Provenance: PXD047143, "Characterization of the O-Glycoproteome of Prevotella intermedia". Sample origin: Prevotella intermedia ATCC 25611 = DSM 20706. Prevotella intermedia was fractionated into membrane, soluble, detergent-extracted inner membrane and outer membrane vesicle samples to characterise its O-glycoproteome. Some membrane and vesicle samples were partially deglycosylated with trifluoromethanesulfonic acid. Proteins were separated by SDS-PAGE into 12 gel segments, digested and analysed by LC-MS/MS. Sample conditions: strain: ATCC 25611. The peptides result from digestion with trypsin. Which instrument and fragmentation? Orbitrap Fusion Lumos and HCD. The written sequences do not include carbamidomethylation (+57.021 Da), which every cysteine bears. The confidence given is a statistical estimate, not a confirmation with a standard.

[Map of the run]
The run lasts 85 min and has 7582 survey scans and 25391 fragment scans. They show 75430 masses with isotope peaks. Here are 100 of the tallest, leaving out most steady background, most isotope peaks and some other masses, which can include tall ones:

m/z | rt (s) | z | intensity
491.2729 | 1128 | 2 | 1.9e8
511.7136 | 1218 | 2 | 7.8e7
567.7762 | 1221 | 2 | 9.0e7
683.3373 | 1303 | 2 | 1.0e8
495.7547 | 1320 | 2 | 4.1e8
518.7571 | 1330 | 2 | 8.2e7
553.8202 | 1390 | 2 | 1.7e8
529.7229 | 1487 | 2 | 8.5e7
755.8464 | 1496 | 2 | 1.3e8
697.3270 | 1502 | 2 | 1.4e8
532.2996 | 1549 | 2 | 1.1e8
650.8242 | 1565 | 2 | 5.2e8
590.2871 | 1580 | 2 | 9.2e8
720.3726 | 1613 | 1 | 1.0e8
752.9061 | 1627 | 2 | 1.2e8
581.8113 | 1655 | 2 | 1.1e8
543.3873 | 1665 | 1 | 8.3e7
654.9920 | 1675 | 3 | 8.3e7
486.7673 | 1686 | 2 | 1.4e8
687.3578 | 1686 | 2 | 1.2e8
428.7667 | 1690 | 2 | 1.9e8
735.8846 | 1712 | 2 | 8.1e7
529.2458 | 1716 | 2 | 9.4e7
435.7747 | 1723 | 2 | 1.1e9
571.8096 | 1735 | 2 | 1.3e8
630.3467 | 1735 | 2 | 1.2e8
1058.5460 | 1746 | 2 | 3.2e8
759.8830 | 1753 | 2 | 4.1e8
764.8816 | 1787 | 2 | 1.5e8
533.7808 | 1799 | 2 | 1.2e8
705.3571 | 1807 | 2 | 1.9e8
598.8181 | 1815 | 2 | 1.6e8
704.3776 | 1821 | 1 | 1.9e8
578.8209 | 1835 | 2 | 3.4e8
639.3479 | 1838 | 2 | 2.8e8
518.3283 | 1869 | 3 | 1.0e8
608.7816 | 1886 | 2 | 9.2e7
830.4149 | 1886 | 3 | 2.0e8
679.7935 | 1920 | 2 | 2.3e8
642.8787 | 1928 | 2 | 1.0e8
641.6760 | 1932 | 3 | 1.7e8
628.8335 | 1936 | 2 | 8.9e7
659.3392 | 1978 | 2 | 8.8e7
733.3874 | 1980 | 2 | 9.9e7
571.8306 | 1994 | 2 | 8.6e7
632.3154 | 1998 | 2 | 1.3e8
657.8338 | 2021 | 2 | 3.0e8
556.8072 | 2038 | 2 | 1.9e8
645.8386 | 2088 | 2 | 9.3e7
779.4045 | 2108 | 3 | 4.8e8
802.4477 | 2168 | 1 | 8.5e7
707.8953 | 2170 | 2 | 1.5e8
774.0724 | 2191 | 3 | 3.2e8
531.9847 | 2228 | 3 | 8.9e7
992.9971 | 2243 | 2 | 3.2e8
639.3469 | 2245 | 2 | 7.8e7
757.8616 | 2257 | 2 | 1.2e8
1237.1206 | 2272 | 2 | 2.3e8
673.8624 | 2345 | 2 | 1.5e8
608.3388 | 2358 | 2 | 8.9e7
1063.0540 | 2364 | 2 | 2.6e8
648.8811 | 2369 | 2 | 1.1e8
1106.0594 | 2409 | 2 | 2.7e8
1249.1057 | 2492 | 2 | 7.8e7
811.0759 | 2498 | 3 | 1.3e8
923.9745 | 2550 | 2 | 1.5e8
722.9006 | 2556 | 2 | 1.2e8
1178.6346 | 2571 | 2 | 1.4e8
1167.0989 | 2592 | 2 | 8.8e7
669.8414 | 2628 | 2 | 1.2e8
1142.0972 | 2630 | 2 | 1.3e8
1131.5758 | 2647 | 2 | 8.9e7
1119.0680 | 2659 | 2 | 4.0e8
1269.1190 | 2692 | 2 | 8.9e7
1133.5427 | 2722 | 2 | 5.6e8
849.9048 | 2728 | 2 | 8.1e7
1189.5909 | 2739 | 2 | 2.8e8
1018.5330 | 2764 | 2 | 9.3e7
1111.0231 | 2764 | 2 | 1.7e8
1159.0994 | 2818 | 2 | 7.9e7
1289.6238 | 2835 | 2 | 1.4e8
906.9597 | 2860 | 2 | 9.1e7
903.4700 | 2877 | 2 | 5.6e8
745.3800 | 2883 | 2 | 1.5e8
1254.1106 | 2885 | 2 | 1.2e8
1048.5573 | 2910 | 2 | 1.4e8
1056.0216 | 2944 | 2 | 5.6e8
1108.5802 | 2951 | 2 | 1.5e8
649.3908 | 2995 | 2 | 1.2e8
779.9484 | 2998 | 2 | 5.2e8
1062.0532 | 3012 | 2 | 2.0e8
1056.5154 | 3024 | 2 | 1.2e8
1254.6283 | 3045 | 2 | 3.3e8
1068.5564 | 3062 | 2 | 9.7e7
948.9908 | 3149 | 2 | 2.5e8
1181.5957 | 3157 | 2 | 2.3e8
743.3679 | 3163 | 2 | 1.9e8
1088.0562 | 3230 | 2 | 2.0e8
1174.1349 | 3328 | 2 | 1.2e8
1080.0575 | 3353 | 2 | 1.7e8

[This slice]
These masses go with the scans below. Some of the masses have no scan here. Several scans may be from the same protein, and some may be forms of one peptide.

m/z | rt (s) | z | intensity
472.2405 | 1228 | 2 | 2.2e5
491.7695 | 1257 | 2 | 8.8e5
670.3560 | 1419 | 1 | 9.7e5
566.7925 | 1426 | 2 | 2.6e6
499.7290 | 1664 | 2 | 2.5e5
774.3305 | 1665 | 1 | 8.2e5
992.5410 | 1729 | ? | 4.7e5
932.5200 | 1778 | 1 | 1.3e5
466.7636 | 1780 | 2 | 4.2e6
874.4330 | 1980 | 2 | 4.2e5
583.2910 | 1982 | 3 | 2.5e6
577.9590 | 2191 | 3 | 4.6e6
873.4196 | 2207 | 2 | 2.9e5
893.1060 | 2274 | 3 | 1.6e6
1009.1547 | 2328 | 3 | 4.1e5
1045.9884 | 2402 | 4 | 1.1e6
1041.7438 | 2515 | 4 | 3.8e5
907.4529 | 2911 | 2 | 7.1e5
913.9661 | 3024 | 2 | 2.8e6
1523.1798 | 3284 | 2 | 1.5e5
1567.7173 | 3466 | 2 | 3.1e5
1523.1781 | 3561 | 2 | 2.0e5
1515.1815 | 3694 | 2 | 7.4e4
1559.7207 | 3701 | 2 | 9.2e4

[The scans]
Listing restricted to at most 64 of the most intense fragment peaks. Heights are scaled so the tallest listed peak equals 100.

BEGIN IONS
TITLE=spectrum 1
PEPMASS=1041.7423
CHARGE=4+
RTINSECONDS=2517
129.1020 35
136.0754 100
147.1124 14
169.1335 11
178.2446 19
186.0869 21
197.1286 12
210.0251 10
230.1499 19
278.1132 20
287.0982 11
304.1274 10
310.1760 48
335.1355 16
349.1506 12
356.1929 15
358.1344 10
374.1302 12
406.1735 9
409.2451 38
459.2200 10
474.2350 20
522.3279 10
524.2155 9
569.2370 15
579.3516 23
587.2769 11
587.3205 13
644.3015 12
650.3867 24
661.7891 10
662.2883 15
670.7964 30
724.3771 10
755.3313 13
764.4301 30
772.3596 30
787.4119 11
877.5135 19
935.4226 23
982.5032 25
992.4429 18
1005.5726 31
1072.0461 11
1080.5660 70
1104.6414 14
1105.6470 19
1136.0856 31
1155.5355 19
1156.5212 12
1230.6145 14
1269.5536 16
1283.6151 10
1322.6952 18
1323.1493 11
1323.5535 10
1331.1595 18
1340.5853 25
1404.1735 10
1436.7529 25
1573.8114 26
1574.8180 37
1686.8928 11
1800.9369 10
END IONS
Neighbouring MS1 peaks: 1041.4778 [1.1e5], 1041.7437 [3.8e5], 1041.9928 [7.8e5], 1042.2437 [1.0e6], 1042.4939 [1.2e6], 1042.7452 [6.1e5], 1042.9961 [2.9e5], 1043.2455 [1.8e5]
Marked peaks: {"129.1020": "y1-H2O", "136.0754": "imm. Y", "147.1124": "y1", "169.1335": "int. PV-CO", "186.0869": "int. GQ", "197.1286": "int. PV", "230.1499": "b2", "278.1132": "int. YN", "287.0982": "int. NDG", "310.1760": "y2", "335.1355": "int. GYN", "349.1506": "int. GQY", "356.1929": "int. QLN", "358.1344": "int. NDGA", "374.1302": "int. SNGD", "406.1735": "int. GQYG", "409.2451": "y3", "459.2200": "b4", "474.2350": "int. PVYN", "522.3279": "y4", "579.3516": "y5", "587.2769": "b6", "587.3205": "int. PVYNI", "644.3015": "b7", "650.3867": "y6", "661.7891": "b13-H2O++", "662.2883": "b13-NH3++", "670.7964": "b13++", "724.3771": "int. PVYNIH", "755.3313": "b8-NH3", "764.4301": "y7", "772.3596": "b8", "787.4119": "y14++", "877.5135": "y8", "935.4226": "b9", "982.5032": "y17++", "992.4429": "b10", "1005.5726": "y9", "1072.0461": "y19-NH3++", "1080.5660": "y19++", "1104.6414": "y10", "1105.6470": "y10 13C", "1136.0856": "y20-NH3++", "1230.6145": "y22++", "1269.5536": "b12", "1323.5535": "b13-NH3", "1331.1595": "y24++", "1340.5853": "b13", "1404.1735": "y25-NH3++", "1436.7529": "y13", "1573.8114": "y14", "1574.8180": "y14 13C", "1686.8928": "y15", "1800.9369": "y16"}
Best hit: TKNDGAGQYGYNAYSNGDQPVYNIHNSMVQLNAGIVYK (0.99)
Source protein: OmpA family protein (CLI71_07810, A0A2A6EE60)

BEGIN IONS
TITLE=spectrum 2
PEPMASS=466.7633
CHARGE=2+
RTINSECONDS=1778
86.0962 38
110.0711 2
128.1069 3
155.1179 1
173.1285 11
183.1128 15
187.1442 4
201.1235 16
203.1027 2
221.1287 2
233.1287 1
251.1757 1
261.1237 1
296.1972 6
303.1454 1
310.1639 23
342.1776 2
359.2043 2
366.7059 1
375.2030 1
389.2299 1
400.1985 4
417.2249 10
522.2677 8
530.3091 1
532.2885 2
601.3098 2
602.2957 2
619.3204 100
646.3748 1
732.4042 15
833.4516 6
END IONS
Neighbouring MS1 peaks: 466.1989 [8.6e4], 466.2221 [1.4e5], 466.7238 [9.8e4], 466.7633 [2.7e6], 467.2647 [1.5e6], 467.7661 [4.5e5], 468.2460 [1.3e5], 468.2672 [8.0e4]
Marked peaks: {"86.0962": "imm. L/I", "173.1285": "a2", "183.1128": "b2-H2O", "201.1235": "b2", "203.1027": "y2", "233.1287": "int. PY-CO", "261.1237": "int. PY", "296.1972": "b3-H2O", "310.1639": "y5++", "342.1776": "y3-NH3", "359.2043": "y3", "366.7059": "y6++", "417.2249": "y7++", "522.2677": "y4", "530.3091": "int. IPYR", "601.3098": "y5-H2O", "602.2957": "y5-NH3", "619.3204": "y5", "732.4042": "y6", "833.4516": "y7"}
Best hit: VTIPYRPS (0.99)
Source protein: N-acetylmuramoyl-L-alanine amidase (PI172_0819, A0AAD1BFW5)

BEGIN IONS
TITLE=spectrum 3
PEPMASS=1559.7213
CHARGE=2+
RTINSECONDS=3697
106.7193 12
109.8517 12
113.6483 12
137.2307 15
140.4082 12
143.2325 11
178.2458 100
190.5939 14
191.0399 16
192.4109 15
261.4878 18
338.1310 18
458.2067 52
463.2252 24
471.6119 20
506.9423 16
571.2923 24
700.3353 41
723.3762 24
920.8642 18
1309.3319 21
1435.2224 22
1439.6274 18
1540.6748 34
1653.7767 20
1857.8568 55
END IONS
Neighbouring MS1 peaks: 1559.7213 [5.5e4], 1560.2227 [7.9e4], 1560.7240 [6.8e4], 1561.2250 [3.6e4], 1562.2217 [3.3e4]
Marked peaks: {"458.2067": "int. PSCL", "463.2252": "y4", "571.2923": "int. PSCLI", "700.3353": "int. PSCLIE", "723.3762": "y6", "1439.6274": "y12", "1540.6748": "y13", "1653.7767": "y14", "1857.8568": "y16"}
Best hit: ETSMPSCLIELGFITSNEEEQFLNSSR (0.60) or something unlisted (0.40)
Source protein: N-acetylmuramoyl-L-alanine amidase (PI172_0819, A0AAD1BFW5), if the peptide is right

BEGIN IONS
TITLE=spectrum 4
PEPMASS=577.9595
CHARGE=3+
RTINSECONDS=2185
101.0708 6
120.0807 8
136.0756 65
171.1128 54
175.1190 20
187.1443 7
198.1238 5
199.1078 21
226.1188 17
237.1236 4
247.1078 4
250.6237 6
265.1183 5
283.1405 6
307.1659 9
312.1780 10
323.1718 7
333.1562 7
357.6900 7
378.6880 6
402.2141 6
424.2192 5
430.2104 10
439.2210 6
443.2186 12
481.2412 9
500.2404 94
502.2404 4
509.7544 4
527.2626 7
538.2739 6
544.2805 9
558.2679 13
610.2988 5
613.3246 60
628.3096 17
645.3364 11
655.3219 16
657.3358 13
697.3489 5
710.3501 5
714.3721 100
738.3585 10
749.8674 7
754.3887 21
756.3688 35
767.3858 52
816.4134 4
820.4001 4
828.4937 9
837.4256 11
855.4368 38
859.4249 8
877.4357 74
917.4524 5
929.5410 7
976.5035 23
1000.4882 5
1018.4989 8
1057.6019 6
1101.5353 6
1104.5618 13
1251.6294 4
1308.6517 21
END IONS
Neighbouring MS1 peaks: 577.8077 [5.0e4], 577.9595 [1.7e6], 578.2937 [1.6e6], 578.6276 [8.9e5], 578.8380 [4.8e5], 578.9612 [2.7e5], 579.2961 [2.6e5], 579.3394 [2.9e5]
Marked peaks: {"101.0708": "imm. Q", "120.0807": "imm. F", "136.0756": "imm. Y", "171.1128": "a2", "175.1190": "y1", "198.1238": "int. PQ-CO", "199.1078": "b2", "226.1188": "int. PQ", "237.1236": "int. YT-CO", "247.1078": "int. YT-H2O", "250.6237": "y4++", "265.1183": "int. YT", "283.1405": "int. PQG", "307.1659": "y5++", "312.1780": "y2", "323.1718": "int. PPQ", "333.1562": "int. QGF", "357.6900": "y6++", "424.2192": "b4", "430.2104": "int. PQGF", "439.2210": "y7++", "443.2186": "y3", "481.2412": "b5", "500.2404": "y4", "527.2626": "int. PPQGF", "544.2805": "y14+++", "558.2679": "int. PQGFQ", "610.2988": "b6-H2O", "613.3246": "y5", "628.3096": "b6", "655.3219": "int. PPQGFQ", "657.3358": "int. PQGFQV", "697.3489": "y6-NH3", "710.3501": "y12-NH3++", "714.3721": "y6", "738.3585": "b7-H2O", "756.3688": "b7", "767.3858": "y13++", "837.4256": "b8-H2O", "855.4368": "b8", "859.4249": "y7-H2O", "877.4357": "y7", "976.5035": "y8", "1000.4882": "b9-H2O", "1018.4989": "b9", "1101.5353": "b10-H2O", "1104.5618": "y9", "1251.6294": "y10", "1308.6517": "y11"}
Best hit: TPPQGFQVYTLGMHR (0.95)
Source protein: N-acetylmuramoyl-L-alanine amidase (PI172_0819, A0AAD1BFW5)

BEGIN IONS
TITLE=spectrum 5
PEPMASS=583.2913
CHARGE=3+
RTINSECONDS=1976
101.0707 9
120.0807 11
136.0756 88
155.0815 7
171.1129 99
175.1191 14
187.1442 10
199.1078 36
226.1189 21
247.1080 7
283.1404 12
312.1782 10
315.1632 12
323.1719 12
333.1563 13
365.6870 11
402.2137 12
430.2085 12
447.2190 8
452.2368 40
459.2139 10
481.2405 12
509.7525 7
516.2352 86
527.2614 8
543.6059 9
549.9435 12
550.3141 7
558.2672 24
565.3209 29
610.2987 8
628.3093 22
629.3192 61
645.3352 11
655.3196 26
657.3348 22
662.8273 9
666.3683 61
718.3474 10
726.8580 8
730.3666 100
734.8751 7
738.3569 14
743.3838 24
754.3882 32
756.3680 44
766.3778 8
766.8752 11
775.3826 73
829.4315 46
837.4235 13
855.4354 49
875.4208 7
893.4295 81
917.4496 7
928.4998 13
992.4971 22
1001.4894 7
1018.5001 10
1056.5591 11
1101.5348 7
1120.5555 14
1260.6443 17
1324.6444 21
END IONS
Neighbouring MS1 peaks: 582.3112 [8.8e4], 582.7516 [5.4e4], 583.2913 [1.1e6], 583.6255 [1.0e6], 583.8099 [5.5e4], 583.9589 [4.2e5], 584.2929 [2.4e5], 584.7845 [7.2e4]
Against scan 4, the neutral mass is about 16.00 Da heavier. Shared peaks include scan 4's b2, b5, b6, b7, b8, b9, y1 and y2. Moved by the same mass, divided by the ion's charge: scan 4's y3 to 459.2139, y4 to 516.2352, y5 to 629.3192, y5++ to 315.1632, y6 to 730.3666.
Marked peaks: {"101.0707": "imm. Q", "120.0807": "imm. F", "136.0756": "imm. Y", "171.1129": "a2", "175.1191": "y1", "199.1078": "b2", "226.1189": "int. PQ", "283.1404": "int. PQG", "312.1782": "y2", "315.1632": "y5++", "323.1719": "int. PPQ", "333.1563": "int. QGF", "365.6870": "y6++", "430.2085": "int. PQGF", "447.2190": "y7++", "452.2368": "y4-CH4SO", "459.2139": "y3", "481.2405": "b5", "516.2352": "y4", "527.2614": "int. PPQGF", "558.2672": "int. PQGFQ", "565.3209": "y5-CH4SO", "610.2987": "b6-H2O", "628.3093": "b6", "629.3192": "y5", "655.3196": "int. PPQGFQ", "657.3348": "int. PQGFQV", "662.8273": "y11++", "666.3683": "y6-CH4SO", "718.3474": "y12-NH3++", "726.8580": "y12++", "730.3666": "y6", "738.3569": "b7-H2O", "743.3838": "y13-CH4SO++", "756.3680": "b7", "766.3778": "y13-H2O++", "766.8752": "y13-NH3++", "775.3826": "y13++", "829.4315": "y7-CH4SO", "837.4235": "b8-H2O", "855.4354": "b8", "875.4208": "y7-H2O", "893.4295": "y7", "928.4998": "y8-CH4SO", "992.4971": "y8", "1018.5001": "b9", "1056.5591": "y9-CH4SO", "1101.5348": "b10-H2O", "1120.5555": "y9", "1260.6443": "y11-CH4SO", "1324.6444": "y11"}
Best hit: TPPQGFQVYTLGM(ox)HR (0.95)
Source protein: N-acetylmuramoyl-L-alanine amidase (PI172_0819, A0AAD1BFW5)

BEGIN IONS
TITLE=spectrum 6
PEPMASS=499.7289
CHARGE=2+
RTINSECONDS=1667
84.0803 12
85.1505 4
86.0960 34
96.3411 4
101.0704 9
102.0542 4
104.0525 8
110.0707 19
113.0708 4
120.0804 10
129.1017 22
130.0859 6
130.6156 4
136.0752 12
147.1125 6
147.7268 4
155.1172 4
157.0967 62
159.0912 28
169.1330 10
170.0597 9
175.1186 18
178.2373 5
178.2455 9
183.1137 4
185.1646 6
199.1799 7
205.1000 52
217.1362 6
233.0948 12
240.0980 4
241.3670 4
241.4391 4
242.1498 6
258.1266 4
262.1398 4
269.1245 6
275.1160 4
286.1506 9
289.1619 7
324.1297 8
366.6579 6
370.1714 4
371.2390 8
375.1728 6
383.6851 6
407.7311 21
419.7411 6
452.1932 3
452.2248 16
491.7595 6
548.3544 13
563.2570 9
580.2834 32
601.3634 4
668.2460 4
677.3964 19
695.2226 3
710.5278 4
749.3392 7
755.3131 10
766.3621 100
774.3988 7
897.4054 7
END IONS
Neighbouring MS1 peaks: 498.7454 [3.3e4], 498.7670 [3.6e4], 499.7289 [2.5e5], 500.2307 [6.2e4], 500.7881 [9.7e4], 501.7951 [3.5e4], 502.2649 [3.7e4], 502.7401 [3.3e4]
Marked peaks: {"101.0704": "imm. Q", "104.0525": "imm. M", "136.0752": "imm. Y", "159.0912": "imm. W", "175.1186": "y1", "205.1000": "a2", "233.0948": "b2", "375.1728": "y5-NH3++", "383.6851": "y5++", "452.2248": "y3", "563.2570": "y4-NH3", "580.2834": "y4", "749.3392": "y5-NH3", "766.3621": "y5", "897.4054": "y6"}
Best hit: TMWQNYR (0.99)
Source protein: DNA recombination protein RmuC (CTM46_04020, A0A2D3LJF2)

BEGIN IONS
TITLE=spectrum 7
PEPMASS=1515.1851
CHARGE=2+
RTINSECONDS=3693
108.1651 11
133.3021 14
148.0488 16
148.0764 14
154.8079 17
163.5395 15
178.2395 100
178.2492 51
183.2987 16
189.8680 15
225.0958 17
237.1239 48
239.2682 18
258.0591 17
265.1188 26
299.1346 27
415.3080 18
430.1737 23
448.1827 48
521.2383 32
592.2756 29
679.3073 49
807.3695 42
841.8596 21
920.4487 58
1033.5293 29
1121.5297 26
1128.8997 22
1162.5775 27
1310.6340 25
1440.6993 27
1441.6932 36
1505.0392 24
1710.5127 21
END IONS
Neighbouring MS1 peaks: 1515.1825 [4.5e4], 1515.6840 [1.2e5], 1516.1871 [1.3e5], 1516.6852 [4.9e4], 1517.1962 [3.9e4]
Marked peaks: {"237.1239": "a2", "265.1188": "b2", "299.1346": "int. PNS", "448.1827": "int. QGFD", "521.2383": "y4", "592.2756": "y5", "679.3073": "y6", "807.3695": "y7", "920.4487": "y8", "1033.5293": "y9", "1162.5775": "y10"}
Best hit: TYQGFDPNSSESYIMFEILQSANMEK (0.90)
Source protein: N-acetylmuramoyl-L-alanine amidase (PI172_0819, A0AAD1BFW5)

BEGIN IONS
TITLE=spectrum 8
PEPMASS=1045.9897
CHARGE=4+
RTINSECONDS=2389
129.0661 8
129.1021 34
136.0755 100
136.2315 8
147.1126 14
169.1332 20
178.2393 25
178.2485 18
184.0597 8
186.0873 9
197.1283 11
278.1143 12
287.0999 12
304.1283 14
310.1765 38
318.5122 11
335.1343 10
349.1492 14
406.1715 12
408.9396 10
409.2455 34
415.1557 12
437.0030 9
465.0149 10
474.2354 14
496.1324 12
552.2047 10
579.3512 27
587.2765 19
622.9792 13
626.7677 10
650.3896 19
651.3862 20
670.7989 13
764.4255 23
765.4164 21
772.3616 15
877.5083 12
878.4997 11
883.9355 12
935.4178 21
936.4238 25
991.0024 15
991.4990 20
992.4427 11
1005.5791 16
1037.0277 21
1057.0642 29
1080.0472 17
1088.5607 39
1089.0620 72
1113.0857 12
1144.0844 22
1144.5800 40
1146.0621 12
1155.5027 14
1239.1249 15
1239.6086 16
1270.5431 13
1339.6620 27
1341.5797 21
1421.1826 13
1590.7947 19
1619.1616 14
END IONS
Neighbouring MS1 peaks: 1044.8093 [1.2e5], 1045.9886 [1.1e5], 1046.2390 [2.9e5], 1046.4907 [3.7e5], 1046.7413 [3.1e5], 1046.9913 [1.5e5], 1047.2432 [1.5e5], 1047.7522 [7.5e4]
Compared with scan 1, this peptide measures about 16.99 Da heavier. The peaks in common include that scan's y1, y2, y3, y5, y6, y7, y8 and y9. Moved by the same mass, divided by the ion's charge: scan 1's y14 to 1590.7947, y17++ to 991.0024, y19++ to 1089.0620, y22++ to 1239.1249, y24++ to 1339.6620.
Marked peaks: {"129.0661": "int. GA", "129.1021": "y1-H2O", "136.0755": "imm. Y", "147.1126": "y1", "169.1332": "int. PV-CO", "186.0873": "int. GQ", "197.1283": "int. PV", "278.1143": "int. YN", "287.0999": "int. NDG", "310.1765": "y2", "335.1343": "int. GYN", "349.1492": "int. GQY", "406.1715": "int. GQYG", "409.2455": "y3", "415.1557": "int. NGDQ", "474.2354": "int. PVYN", "579.3512": "y5", "587.2765": "b6", "626.7677": "b12-NH3++", "650.3896": "y6", "670.7989": "b13++", "764.4255": "y7", "772.3616": "b8", "877.5083": "y8", "935.4178": "b9", "936.4238": "b9 13C", "991.0024": "y17++", "991.4990": "y17++ 13C", "992.4427": "b10", "1005.5791": "y9", "1057.0642": "y19-CH4SO++", "1080.0472": "y19-H2O++", "1089.0620": "y19++", "1144.0844": "y20-H2O++", "1144.5800": "y20-NH3++", "1155.5027": "b11", "1239.1249": "y22++", "1339.6620": "y24++", "1421.1826": "y25++", "1590.7947": "y14"}
Best hit: TKNDGAGQYGYNAYSNGDQPVYNIHN(deam)SM(ox)VQLNAGIVYK (0.55) or TKNDGAGQYGYNAYSNGDQPVYNIHNSM(ox)VQLN(deam)AGIVYK (0.25) or TKNDGAGQYGYNAYSNGDQPVYN(deam)IHNSM(ox)VQLNAGIVYK (0.10)
Source protein: OmpA family protein (CLI71_07810, A0A2A6EE60)

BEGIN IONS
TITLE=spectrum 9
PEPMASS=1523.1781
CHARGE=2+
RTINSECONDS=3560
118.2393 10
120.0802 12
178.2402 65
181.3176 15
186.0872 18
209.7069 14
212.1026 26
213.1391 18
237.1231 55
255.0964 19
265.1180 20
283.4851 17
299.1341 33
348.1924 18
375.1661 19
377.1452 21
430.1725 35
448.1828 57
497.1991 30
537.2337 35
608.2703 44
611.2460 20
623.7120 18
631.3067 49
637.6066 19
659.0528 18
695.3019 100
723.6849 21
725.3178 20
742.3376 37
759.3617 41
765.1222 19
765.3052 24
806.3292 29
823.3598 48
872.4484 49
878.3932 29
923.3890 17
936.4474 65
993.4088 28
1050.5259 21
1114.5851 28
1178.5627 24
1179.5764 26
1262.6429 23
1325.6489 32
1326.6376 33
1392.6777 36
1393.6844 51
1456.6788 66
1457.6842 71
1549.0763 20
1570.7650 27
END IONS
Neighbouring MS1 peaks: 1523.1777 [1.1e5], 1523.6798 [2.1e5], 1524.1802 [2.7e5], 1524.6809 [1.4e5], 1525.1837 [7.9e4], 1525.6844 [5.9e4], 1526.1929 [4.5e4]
Relative to scan 7, the neutral mass is about 15.99 Da heavier. Recurring here: scan 7's b2. Shifted by that mass: scan 7's y4 to 537.2337, y5 to 608.2703, y6 to 695.3019, y7 to 823.3598, y8 to 936.4474.
Marked peaks: {"120.0802": "imm. F", "237.1231": "a2", "265.1180": "b2", "299.1341": "int. PNS", "375.1661": "b3-H2O", "448.1828": "int. QGFD", "537.2337": "y4", "608.2703": "y5", "631.3067": "y6-CH4SO", "695.3019": "y6", "759.3617": "y7-CH4SO", "806.3292": "y7-NH3", "823.3598": "y7", "872.4484": "y8-CH4SO", "923.3890": "b8", "936.4474": "y8", "1178.5627": "y10", "1179.5764": "y10 13C", "1325.6489": "y11", "1392.6777": "y12-CH4SO", "1393.6844": "y12-CH4SO 13C", "1456.6788": "y12", "1457.6842": "y12 13C"}
Best hit: TYQGFDPNSSESYIMFEILQSANM(ox)EK (0.90)
Source protein: N-acetylmuramoyl-L-alanine amidase (PI172_0819, A0AAD1BFW5)

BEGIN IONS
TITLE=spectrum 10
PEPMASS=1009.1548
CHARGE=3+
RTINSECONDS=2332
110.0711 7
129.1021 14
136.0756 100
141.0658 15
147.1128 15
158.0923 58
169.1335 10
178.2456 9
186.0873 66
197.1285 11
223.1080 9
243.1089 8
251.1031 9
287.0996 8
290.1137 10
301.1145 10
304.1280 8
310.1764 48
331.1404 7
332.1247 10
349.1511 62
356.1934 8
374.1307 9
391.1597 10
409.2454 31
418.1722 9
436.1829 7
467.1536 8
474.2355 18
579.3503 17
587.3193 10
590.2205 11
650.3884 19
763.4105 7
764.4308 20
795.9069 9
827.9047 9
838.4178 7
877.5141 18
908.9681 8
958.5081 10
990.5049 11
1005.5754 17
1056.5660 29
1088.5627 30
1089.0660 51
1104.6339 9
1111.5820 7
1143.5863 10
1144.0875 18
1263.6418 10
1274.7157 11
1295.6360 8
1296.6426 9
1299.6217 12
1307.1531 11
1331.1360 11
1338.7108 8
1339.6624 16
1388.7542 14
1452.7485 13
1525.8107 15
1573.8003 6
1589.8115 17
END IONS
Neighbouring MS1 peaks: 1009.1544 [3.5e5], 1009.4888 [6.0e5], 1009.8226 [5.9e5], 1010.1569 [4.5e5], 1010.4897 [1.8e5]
Relative to scan 1, the neutral mass is about 1138.50 Da lighter. Recurring here: that scan's y2, y3, y5, y6, y7, y8, y9 and y10.
Marked peaks: {"110.0711": "imm. H", "129.1021": "y1-H2O", "136.0756": "imm. Y", "147.1128": "y1", "158.0923": "a2", "169.1335": "int. PV-CO", "186.0873": "b2", "197.1285": "int. PV", "223.1080": "int. YS-CO", "243.1089": "int. NAG", "251.1031": "int. YS", "287.0996": "int. NGD", "301.1145": "int. GDQ", "310.1764": "y2", "331.1404": "b3-H2O", "332.1247": "b3-NH3", "349.1511": "b3", "356.1934": "int. QLN", "374.1307": "int. SNGD", "409.2454": "y3", "418.1722": "b4-H2O", "436.1829": "b4", "474.2355": "int. PVYN", "579.3503": "y5", "587.3193": "int. PVYNI", "590.2205": "b6-NH3", "650.3884": "y6", "764.4308": "y7", "877.5141": "y8", "908.9681": "y16++", "958.5081": "y17-CH4SO++", "990.5049": "y17++", "1005.5754": "y9", "1056.5660": "y19-CH4SO++", "1088.5627": "y19++", "1089.0660": "y19++ 13C", "1104.6339": "y10", "1143.5863": "y20-H2O++", "1144.0875": "y20-NH3++", "1263.6418": "y23-CH4SO++", "1274.7157": "y12-CH4SO", "1295.6360": "y23++", "1338.7108": "y12", "1388.7542": "y13-CH4SO", "1452.7485": "y13", "1525.8107": "y14-CH4SO", "1589.8115": "y14"}
Best hit: NAYSNGDQPVYNIHNSM(ox)VQLNAGIVYK (0.99)
Source protein: OmpA family protein (CLI71_07810, A0A2A6EE60)

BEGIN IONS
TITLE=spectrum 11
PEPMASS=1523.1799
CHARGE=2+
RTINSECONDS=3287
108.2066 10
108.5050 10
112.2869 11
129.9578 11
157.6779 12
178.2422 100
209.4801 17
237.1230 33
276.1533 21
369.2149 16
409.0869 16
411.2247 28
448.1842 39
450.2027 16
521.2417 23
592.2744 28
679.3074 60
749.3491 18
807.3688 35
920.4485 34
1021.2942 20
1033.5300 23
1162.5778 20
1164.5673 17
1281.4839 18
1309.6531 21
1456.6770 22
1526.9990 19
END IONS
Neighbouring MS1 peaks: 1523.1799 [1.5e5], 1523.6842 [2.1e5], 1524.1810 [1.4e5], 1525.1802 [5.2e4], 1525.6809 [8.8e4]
Against scan 7, the neutral mass is about 15.99 Da heavier. Shared peaks include scan 7's y4, y5, y6, y7, y8, y9 and y10.
Marked peaks: {"237.1230": "a2", "276.1533": "y2", "448.1842": "int. QGFD", "450.2027": "b4", "521.2417": "y4", "592.2744": "y5", "679.3074": "y6", "807.3688": "y7", "920.4485": "y8", "1033.5300": "y9", "1162.5778": "y10", "1309.6531": "y11", "1456.6770": "y12"}
Best hit: TYQGFDPNSSESYIM(ox)FEILQSANMEK (0.90)
Source protein: N-acetylmuramoyl-L-alanine amidase (PI172_0819, A0AAD1BFW5)

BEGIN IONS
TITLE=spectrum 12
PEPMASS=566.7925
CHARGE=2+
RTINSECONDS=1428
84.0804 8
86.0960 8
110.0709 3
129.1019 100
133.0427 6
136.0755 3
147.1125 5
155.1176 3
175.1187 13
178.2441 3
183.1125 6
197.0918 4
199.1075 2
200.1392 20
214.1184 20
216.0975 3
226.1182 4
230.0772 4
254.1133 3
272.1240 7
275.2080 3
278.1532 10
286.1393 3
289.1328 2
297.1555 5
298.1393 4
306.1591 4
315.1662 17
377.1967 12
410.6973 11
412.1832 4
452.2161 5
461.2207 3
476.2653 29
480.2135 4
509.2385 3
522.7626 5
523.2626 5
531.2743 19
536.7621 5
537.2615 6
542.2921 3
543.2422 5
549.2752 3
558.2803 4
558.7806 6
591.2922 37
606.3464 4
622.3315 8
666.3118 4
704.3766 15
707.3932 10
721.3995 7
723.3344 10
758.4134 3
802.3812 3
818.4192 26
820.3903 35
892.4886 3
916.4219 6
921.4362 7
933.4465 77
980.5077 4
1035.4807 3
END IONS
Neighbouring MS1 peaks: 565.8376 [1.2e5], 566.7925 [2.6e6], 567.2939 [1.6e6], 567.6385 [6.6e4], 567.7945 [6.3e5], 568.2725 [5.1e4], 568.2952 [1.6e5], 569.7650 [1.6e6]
Marked peaks: {"84.0804": "imm. K-NH3", "86.0960": "imm. L/I", "175.1187": "y1", "183.1125": "b2-NH3", "200.1392": "b2", "230.0772": "int. DN", "286.1393": "int. DVA", "289.1328": "y2-NH3", "297.1555": "b3-H2O", "298.1393": "b3-NH3", "306.1591": "y2", "315.1662": "b3", "377.1967": "y3", "412.1832": "b4-NH3", "476.2653": "y4", "522.7626": "y9-NH3++", "523.2626": "y9-NH3++ 13C", "531.2743": "y9++", "542.2921": "b5", "558.2803": "precursor-NH3++", "591.2922": "y5", "704.3766": "y6", "818.4192": "y7", "916.4219": "y8-NH3", "933.4465": "y8"}
Best hit: AKDNLDVAMR (0.99)
Source protein: N-acetylmuramoyl-L-alanine amidase (PI172_0819, A0AAD1BFW5)

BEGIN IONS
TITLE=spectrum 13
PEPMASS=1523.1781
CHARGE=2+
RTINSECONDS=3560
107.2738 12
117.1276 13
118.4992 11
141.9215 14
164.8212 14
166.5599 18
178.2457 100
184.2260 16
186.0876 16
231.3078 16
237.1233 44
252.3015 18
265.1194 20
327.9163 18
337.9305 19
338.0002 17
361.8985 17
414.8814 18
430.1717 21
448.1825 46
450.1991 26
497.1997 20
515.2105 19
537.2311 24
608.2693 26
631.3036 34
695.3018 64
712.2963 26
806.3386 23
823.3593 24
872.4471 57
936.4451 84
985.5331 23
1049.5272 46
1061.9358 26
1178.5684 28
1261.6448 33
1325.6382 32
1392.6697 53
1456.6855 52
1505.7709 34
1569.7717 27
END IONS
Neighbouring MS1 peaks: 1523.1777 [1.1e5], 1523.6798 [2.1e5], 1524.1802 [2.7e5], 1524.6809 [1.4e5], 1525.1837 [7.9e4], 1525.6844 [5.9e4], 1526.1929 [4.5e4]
Same precursor as scan 9 and at about the same time. The peaks in common include that scan's y4, y5, y6, y7, y8, y10, y11 and y12.
Marked peaks: {"186.0876": "int. QG", "237.1233": "a2", "265.1194": "b2", "448.1825": "int. QGFD", "450.1991": "b4", "515.2105": "int. PNSSE", "537.2311": "y4", "608.2693": "y5", "631.3036": "y6-CH4SO", "695.3018": "y6", "712.2963": "b6", "806.3386": "y7-NH3", "823.3593": "y7", "872.4471": "y8-CH4SO", "936.4451": "y8", "985.5331": "y9-CH4SO", "1049.5272": "y9", "1178.5684": "y10", "1261.6448": "y11-CH4SO", "1325.6382": "y11", "1456.6855": "y12", "1505.7709": "y13-CH4SO", "1569.7717": "y13"}
Best hit: TYQGFDPNSSESYIMFEILQSANM(ox)EK (0.99)
Source protein: N-acetylmuramoyl-L-alanine amidase (PI172_0819, A0AAD1BFW5)

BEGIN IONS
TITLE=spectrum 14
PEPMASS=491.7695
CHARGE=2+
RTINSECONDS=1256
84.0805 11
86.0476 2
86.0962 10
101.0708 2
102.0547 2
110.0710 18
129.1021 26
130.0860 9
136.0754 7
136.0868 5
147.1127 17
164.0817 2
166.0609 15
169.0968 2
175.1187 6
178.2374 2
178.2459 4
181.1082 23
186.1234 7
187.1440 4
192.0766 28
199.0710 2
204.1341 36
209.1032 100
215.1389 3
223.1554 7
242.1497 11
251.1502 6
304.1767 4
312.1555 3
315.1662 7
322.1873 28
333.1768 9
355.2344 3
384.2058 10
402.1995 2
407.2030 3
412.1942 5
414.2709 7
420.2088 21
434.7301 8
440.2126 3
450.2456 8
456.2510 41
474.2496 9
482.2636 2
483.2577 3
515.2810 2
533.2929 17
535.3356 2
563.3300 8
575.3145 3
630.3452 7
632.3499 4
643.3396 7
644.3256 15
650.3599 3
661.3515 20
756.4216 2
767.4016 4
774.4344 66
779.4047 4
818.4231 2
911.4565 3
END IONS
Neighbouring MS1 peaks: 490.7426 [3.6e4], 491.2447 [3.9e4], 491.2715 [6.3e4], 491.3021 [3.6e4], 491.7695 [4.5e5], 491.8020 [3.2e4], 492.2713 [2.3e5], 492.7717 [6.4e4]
Marked peaks: {"84.0805": "imm. K-NH3", "86.0962": "imm. L/I", "101.0708": "imm. Q", "102.0547": "imm. E", "110.0710": "imm. H", "129.1021": "y1-H2O", "130.0860": "y1-NH3", "147.1127": "y1", "181.1082": "a2", "186.1234": "y2-H2O", "204.1341": "y2", "209.1032": "b2", "223.1554": "int. HL-CO", "242.1497": "int. LQ", "251.1502": "int. HL", "304.1767": "b3-H2O", "315.1662": "y3-H2O", "322.1873": "b3", "333.1768": "y3", "355.2344": "int. LQL", "402.1995": "y4-H2O", "420.2088": "y4", "450.2456": "b4", "456.2510": "y8++", "483.2577": "precursor-NH3++", "515.2810": "y5-H2O", "533.2929": "y5", "535.3356": "a5", "563.3300": "b5", "632.3499": "b6-H2O", "643.3396": "y6-H2O", "644.3256": "y6-NH3", "650.3599": "b6", "661.3515": "y6", "756.4216": "y7-H2O", "774.4344": "y7", "779.4047": "b7", "818.4231": "b8-H2O"}
Best hit: AHLQLSEGK (0.99)
Source protein: DNA recombination protein RmuC (CTM46_04020, A0A2D3LJF2)

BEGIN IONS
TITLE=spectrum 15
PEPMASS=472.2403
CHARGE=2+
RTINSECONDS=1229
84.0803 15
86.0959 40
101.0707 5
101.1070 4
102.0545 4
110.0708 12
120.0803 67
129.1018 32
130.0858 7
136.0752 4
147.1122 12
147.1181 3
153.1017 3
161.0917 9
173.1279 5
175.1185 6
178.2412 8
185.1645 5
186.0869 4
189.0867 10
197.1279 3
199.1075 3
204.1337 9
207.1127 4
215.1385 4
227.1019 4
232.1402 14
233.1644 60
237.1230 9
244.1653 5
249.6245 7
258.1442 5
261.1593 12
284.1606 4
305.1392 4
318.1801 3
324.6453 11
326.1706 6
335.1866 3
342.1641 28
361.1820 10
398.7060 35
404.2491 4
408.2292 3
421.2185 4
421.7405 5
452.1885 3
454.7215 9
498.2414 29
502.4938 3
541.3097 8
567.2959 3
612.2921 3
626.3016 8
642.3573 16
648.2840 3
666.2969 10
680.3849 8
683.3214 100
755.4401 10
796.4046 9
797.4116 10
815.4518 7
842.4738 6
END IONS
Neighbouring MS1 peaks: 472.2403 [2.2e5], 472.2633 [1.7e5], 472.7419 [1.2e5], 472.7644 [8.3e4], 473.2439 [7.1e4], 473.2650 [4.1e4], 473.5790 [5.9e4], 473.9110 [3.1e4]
Marked peaks: {"86.0959": "imm. L/I", "101.0707": "imm. Q", "102.0545": "imm. E", "110.0708": "imm. H", "120.0803": "imm. F", "175.1185": "y1", "186.0869": "int. GQ", "232.1402": "y2", "233.1644": "a2", "249.6245": "y4++", "261.1593": "b2", "305.1392": "y5-NH3++", "318.1801": "b3", "342.1641": "y6++", "361.1820": "y3", "398.7060": "y7++", "452.1885": "int. GQHE", "498.2414": "y4", "626.3016": "y5", "666.2969": "y6-NH3", "683.3214": "y6", "796.4046": "y7"}
Best hit: FLGQHEGR (0.99)
Source protein: OmpA family protein (CLI71_07810, A0A2A6EE60)

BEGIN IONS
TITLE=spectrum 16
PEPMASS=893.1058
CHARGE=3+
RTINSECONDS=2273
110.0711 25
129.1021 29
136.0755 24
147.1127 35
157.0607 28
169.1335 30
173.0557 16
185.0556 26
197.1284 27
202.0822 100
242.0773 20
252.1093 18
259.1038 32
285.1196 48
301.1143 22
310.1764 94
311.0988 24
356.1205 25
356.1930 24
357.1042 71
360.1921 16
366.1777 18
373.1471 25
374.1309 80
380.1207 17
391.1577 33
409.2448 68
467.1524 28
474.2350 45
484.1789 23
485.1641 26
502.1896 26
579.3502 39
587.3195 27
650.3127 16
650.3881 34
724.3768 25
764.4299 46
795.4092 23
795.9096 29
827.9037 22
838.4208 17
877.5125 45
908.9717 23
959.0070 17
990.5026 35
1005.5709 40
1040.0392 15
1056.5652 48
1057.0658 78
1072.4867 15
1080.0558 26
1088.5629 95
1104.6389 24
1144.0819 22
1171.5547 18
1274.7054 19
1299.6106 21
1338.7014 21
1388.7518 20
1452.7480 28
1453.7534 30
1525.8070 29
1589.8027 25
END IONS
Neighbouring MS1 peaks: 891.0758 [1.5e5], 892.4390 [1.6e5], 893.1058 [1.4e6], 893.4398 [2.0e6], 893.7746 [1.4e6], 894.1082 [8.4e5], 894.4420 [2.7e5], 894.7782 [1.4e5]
Against scan 10, this peptide measures about 348.15 Da lighter. Recurring here: that scan's y9, y10, y12, y13, y14, y16++, y17++ and y19++.
Marked peaks: {"110.0711": "imm. H", "129.1021": "y1-H2O", "136.0755": "imm. Y", "147.1127": "y1", "169.1335": "int. PV-CO", "173.0557": "int. GD", "185.0556": "b2-NH3", "197.1284": "int. PV", "202.0822": "b2", "242.0773": "b3-NH3", "252.1093": "int. HN", "259.1038": "b3", "301.1143": "int. GDQ", "310.1764": "y2", "356.1205": "b4-H2O", "356.1930": "int. QLN", "357.1042": "b4-NH3", "360.1921": "int. PVY", "374.1309": "b4", "409.2448": "y3", "474.2350": "int. PVYN", "484.1789": "b5-H2O", "485.1641": "b5-NH3", "502.1896": "b5", "579.3502": "y5", "587.3195": "int. PVYNI", "650.3881": "y6", "724.3768": "int. PVYNIH", "764.4299": "y7", "795.4092": "y14++", "795.9096": "y14++ 13C", "877.5125": "y8", "908.9717": "y16++", "990.5026": "y17++", "1005.5709": "y9", "1040.0392": "y18++", "1056.5652": "y19-CH4SO++", "1057.0658": "y19-CH4SO++ 13C", "1080.0558": "y19-NH3++", "1088.5629": "y19++", "1104.6389": "y10", "1144.0819": "y20-NH3++", "1274.7054": "y12-CH4SO", "1338.7014": "y12", "1388.7518": "y13-CH4SO", "1452.7480": "y13", "1453.7534": "y13 13C", "1525.8070": "y14-CH4SO", "1589.8027": "y14"}
Best hit: SNGDQPVYNIHNSM(ox)VQLNAGIVYK (0.99)
Source protein: OmpA family protein (CLI71_07810, A0A2A6EE60)

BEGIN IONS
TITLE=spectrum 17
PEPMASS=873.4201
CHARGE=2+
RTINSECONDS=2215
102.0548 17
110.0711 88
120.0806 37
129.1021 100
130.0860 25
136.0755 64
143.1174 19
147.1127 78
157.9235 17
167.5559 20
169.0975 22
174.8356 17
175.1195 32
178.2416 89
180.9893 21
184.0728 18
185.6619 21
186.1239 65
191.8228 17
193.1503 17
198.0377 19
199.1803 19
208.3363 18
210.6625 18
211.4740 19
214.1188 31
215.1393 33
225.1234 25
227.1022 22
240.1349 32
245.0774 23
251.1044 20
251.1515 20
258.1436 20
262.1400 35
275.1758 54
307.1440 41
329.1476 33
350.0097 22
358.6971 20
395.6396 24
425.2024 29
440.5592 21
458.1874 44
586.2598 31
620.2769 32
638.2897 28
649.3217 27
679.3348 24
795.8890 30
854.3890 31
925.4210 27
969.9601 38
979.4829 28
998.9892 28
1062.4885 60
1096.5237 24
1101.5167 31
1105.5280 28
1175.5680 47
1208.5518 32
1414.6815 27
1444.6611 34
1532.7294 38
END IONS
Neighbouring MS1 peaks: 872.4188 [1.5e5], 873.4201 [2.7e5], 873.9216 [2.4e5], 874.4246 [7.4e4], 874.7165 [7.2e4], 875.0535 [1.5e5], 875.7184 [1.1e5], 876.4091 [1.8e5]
Marked peaks: {"102.0548": "imm. E", "110.0711": "imm. H", "129.1021": "y1-H2O", "130.0860": "y1-NH3", "136.0755": "imm. Y", "147.1127": "y1", "186.1239": "a2", "214.1188": "b2", "262.1400": "y2", "329.1476": "b3", "425.2024": "y3", "458.1874": "b4", "854.3890": "y7", "925.4210": "y8", "979.4829": "b9", "1062.4885": "y9", "1175.5680": "y10", "1208.5518": "b11", "1532.7294": "y13"}
Best hit: NVDEILHASNDLYDK (0.99)
Source protein: DNA recombination protein RmuC (CTM46_04020, A0A2D3LJF2)

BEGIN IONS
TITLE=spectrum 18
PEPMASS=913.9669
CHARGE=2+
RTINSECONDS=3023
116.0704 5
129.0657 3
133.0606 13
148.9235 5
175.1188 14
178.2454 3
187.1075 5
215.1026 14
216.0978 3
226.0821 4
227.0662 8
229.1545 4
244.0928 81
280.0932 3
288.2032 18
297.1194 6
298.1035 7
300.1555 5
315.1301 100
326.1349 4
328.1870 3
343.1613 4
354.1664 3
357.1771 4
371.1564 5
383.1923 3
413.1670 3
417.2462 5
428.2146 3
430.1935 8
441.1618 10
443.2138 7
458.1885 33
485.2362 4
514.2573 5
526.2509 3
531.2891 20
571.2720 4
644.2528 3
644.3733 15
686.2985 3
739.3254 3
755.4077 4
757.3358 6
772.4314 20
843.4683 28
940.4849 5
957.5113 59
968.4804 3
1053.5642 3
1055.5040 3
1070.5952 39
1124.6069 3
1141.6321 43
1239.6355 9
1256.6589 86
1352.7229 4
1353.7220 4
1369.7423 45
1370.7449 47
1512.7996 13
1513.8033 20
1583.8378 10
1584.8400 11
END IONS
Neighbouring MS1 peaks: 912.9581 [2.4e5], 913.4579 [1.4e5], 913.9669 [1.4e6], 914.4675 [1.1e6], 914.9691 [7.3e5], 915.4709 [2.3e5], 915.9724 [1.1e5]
Marked peaks: {"175.1188": "y1", "187.1075": "int. AE(me)-CO", "215.1026": "int. AE(me)", "216.0978": "a2", "226.0821": "b2-H2O", "227.0662": "b2-NH3", "244.0928": "b2", "288.2032": "y2", "297.1194": "b3-H2O", "298.1035": "b3-NH3", "300.1555": "int. IDA", "315.1301": "b3", "328.1870": "int. AE(me)I", "343.1613": "int. QAE(me)", "357.1771": "int. INE", "417.2462": "y3", "430.1935": "a4", "441.1618": "b4-NH3", "443.2138": "int. AE(me)ID", "458.1885": "b4", "485.2362": "int. QINE", "514.2573": "y4-NH3", "531.2891": "y4", "571.2720": "b5", "644.3733": "y5", "686.2985": "b6", "739.3254": "b7-H2O", "755.4077": "y6-NH3", "757.3358": "b7", "772.4314": "y6", "843.4683": "y7", "940.4849": "y8-NH3", "957.5113": "y8", "1053.5642": "y9-NH3", "1055.5040": "b10", "1070.5952": "y9", "1124.6069": "y10-NH3", "1141.6321": "y10", "1239.6355": "y11-NH3", "1256.6589": "y11", "1352.7229": "y12-NH3", "1353.7220": "y12-NH3 13C", "1369.7423": "y12", "1370.7449": "y12 13C", "1512.7996": "y13", "1513.8033": "y13 13C", "1583.8378": "y14", "1584.8400": "y14 13C"}
Best hit: DQAE(me)IDALNAQINELR (0.90)
Source protein: OmpA family protein (CLI71_07810, A0A2A6EE60)

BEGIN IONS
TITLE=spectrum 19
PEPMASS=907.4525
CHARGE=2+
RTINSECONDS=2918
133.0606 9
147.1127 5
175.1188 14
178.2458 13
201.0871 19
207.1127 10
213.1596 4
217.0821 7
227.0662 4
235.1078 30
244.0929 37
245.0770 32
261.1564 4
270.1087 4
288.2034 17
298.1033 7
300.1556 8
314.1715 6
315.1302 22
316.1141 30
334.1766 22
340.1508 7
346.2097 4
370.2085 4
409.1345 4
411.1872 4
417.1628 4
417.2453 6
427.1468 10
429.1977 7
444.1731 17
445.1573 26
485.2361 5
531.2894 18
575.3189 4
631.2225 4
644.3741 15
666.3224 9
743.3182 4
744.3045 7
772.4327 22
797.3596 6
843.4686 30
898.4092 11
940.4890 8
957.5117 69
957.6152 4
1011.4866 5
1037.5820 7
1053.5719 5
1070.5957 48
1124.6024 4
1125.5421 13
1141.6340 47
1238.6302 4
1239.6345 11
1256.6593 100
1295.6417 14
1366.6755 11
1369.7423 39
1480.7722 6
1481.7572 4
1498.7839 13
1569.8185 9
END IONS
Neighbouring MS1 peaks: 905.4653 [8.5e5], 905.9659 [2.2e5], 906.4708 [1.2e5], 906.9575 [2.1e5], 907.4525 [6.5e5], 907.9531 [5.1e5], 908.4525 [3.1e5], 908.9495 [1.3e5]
Against scan 18, the neutral mass is about 13.03 Da lighter. Recurring here: that scan's y5, y6, y7, y8, y9, y10, y11 and y12. Shifted by that mass: that scan's b4 to 445.1573, b7 to 744.3045.
Marked peaks: {"175.1188": "y1", "201.0871": "int. Q(deam)A", "217.0821": "a2", "227.0662": "b2-H2O", "244.0929": "int. NE", "245.0770": "b2", "288.2034": "y2", "298.1033": "b3-H2O", "300.1556": "int. IDA", "314.1715": "int. AEI", "316.1141": "b3", "370.2085": "int. ALNA", "417.1628": "a4", "417.2453": "y3", "427.1468": "b4-H2O", "429.1977": "int. AEID", "445.1573": "b4", "485.2361": "int. QINE", "531.2894": "y4", "644.3741": "y5", "744.3045": "b7", "772.4327": "y6", "843.4686": "y7", "940.4890": "y8-NH3", "957.5117": "y8", "1053.5719": "y9-NH3", "1070.5957": "y9", "1124.6024": "y10-NH3", "1141.6340": "y10", "1239.6345": "y11-NH3", "1256.6593": "y11", "1369.7423": "y12", "1480.7722": "y13-H2O", "1481.7572": "y13-NH3", "1498.7839": "y13", "1569.8185": "y14"}
Best hit: DQ(deam)AEIDALNAQINELR (0.90) or DQAEIDALNAQINELR as its M+1 isotope (0.05)
Source protein: OmpA family protein (CLI71_07810, A0A2A6EE60)

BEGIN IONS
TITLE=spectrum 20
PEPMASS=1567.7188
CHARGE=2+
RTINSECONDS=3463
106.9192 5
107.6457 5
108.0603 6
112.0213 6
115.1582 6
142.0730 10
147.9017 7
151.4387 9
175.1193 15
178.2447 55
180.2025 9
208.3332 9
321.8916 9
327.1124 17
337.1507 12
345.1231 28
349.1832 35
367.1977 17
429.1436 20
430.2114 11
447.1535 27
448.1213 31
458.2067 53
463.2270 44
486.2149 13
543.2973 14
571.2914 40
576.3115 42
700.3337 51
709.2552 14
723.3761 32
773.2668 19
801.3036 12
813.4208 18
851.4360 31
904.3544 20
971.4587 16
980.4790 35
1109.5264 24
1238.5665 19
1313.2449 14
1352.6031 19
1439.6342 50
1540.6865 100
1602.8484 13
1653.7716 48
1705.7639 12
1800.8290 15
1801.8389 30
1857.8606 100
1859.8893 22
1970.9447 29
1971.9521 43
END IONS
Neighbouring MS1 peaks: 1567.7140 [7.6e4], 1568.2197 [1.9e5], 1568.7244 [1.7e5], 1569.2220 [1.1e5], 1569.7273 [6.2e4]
Marked peaks: {"175.1193": "y1", "327.1124": "int. PSC-H2O", "345.1231": "int. PSC", "349.1832": "y3", "447.1535": "b4-H2O", "458.2067": "int. PSCL", "463.2270": "y4", "571.2914": "int. PSCLI", "576.3115": "y5", "700.3337": "int. PSCLIE", "723.3761": "y6", "851.4360": "y7", "904.3544": "b8-H2O", "980.4790": "y8", "1109.5264": "y9", "1238.5665": "y10", "1352.6031": "y11", "1439.6342": "y12", "1540.6865": "y13", "1653.7716": "y14", "1800.8290": "y15", "1801.8389": "y15 13C", "1857.8606": "y16", "1970.9447": "y17", "1971.9521": "y17 13C"}
Best hit: ETSM(ox)PSCLIELGFITSNEEEQFLNSSR (0.99)
Source protein: N-acetylmuramoyl-L-alanine amidase (PI172_0819, A0AAD1BFW5)

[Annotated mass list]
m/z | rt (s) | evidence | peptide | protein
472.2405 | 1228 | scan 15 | FLGQHEGR | OmpA family protein (A0A2A6EE60)
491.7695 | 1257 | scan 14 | AHLQLSEGK | DNA recombination protein RmuC (A0A2D3LJF2)
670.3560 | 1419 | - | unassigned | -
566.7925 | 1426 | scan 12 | AKDNLDVAMR | N-acetylmuramoyl-L-alanine amidase (A0AAD1BFW5)
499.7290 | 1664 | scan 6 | TMWQNYR | DNA recombination protein RmuC (A0A2D3LJF2)
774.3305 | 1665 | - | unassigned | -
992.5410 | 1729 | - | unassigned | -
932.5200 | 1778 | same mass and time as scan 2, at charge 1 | VTIPYRPS | N-acetylmuramoyl-L-alanine amidase (A0AAD1BFW5)
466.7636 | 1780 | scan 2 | VTIPYRPS | N-acetylmuramoyl-L-alanine amidase (A0AAD1BFW5)
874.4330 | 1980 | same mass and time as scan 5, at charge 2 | TPPQGFQVYTLGM(ox)HR | N-acetylmuramoyl-L-alanine amidase (A0AAD1BFW5)
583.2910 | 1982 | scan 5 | TPPQGFQVYTLGM(ox)HR | N-acetylmuramoyl-L-alanine amidase (A0AAD1BFW5)
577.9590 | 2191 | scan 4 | TPPQGFQVYTLGMHR | N-acetylmuramoyl-L-alanine amidase (A0AAD1BFW5)
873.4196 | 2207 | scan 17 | NVDEILHASNDLYDK | DNA recombination protein RmuC (A0A2D3LJF2)
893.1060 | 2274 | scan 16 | SNGDQPVYNIHNSM(ox)VQLNAGIVYK | OmpA family protein (A0A2A6EE60)
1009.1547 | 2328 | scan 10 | NAYSNGDQPVYNIHNSM(ox)VQLNAGIVYK | OmpA family protein (A0A2A6EE60)
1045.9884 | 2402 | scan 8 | TKNDGAGQYGYNAYSNGDQPVYNIHN(deam)SM(ox)VQLNAGIVYK (site uncertain) | OmpA family protein (A0A2A6EE60)
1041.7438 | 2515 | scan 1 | TKNDGAGQYGYNAYSNGDQPVYNIHNSMVQLNAGIVYK | OmpA family protein (A0A2A6EE60)
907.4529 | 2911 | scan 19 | DQ(deam)AEIDALNAQINELR | OmpA family protein (A0A2A6EE60)
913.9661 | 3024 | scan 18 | DQAE(me)IDALNAQINELR | OmpA family protein (A0A2A6EE60)
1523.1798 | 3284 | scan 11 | TYQGFDPNSSESYIM(ox)FEILQSANMEK | N-acetylmuramoyl-L-alanine amidase (A0AAD1BFW5)
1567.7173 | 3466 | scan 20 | ETSM(ox)PSCLIELGFITSNEEEQFLNSSR | N-acetylmuramoyl-L-alanine amidase (A0AAD1BFW5)
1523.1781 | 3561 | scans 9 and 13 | TYQGFDPNSSESYIMFEILQSANM(ox)EK | N-acetylmuramoyl-L-alanine amidase (A0AAD1BFW5)
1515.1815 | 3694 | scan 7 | TYQGFDPNSSESYIMFEILQSANMEK | N-acetylmuramoyl-L-alanine amidase (A0AAD1BFW5)
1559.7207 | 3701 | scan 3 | ETSMPSCLIELGFITSNEEEQFLNSSR (uncertain) | N-acetylmuramoyl-L-alanine amidase (A0AAD1BFW5), if the peptide is right

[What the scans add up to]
- Scans 1, 8, 10, 15, 16, 18 and 19: 5 peptides of OmpA family protein (CLI71_07810, A0A2A6EE60). These scans cover residues 173-218 and 235-250 of its 366 residues.
- Scans 2, 4, 5, 7, 9, 11, 12, 13 and 20: 5 peptides of N-acetylmuramoyl-L-alanine amidase (PI172_0819, A0AAD1BFW5). These scans cover residues 124-148, 162-187, 220-246 and 270-277 of its 433 residues. Scan 3 may belong here too.
- Scans 6, 14 and 17: 3 peptides of DNA recombination protein RmuC (CTM46_04020, A0A2D3LJF2). These scans cover residues 350-356, 360-374 and 399-407 of its 432 residues.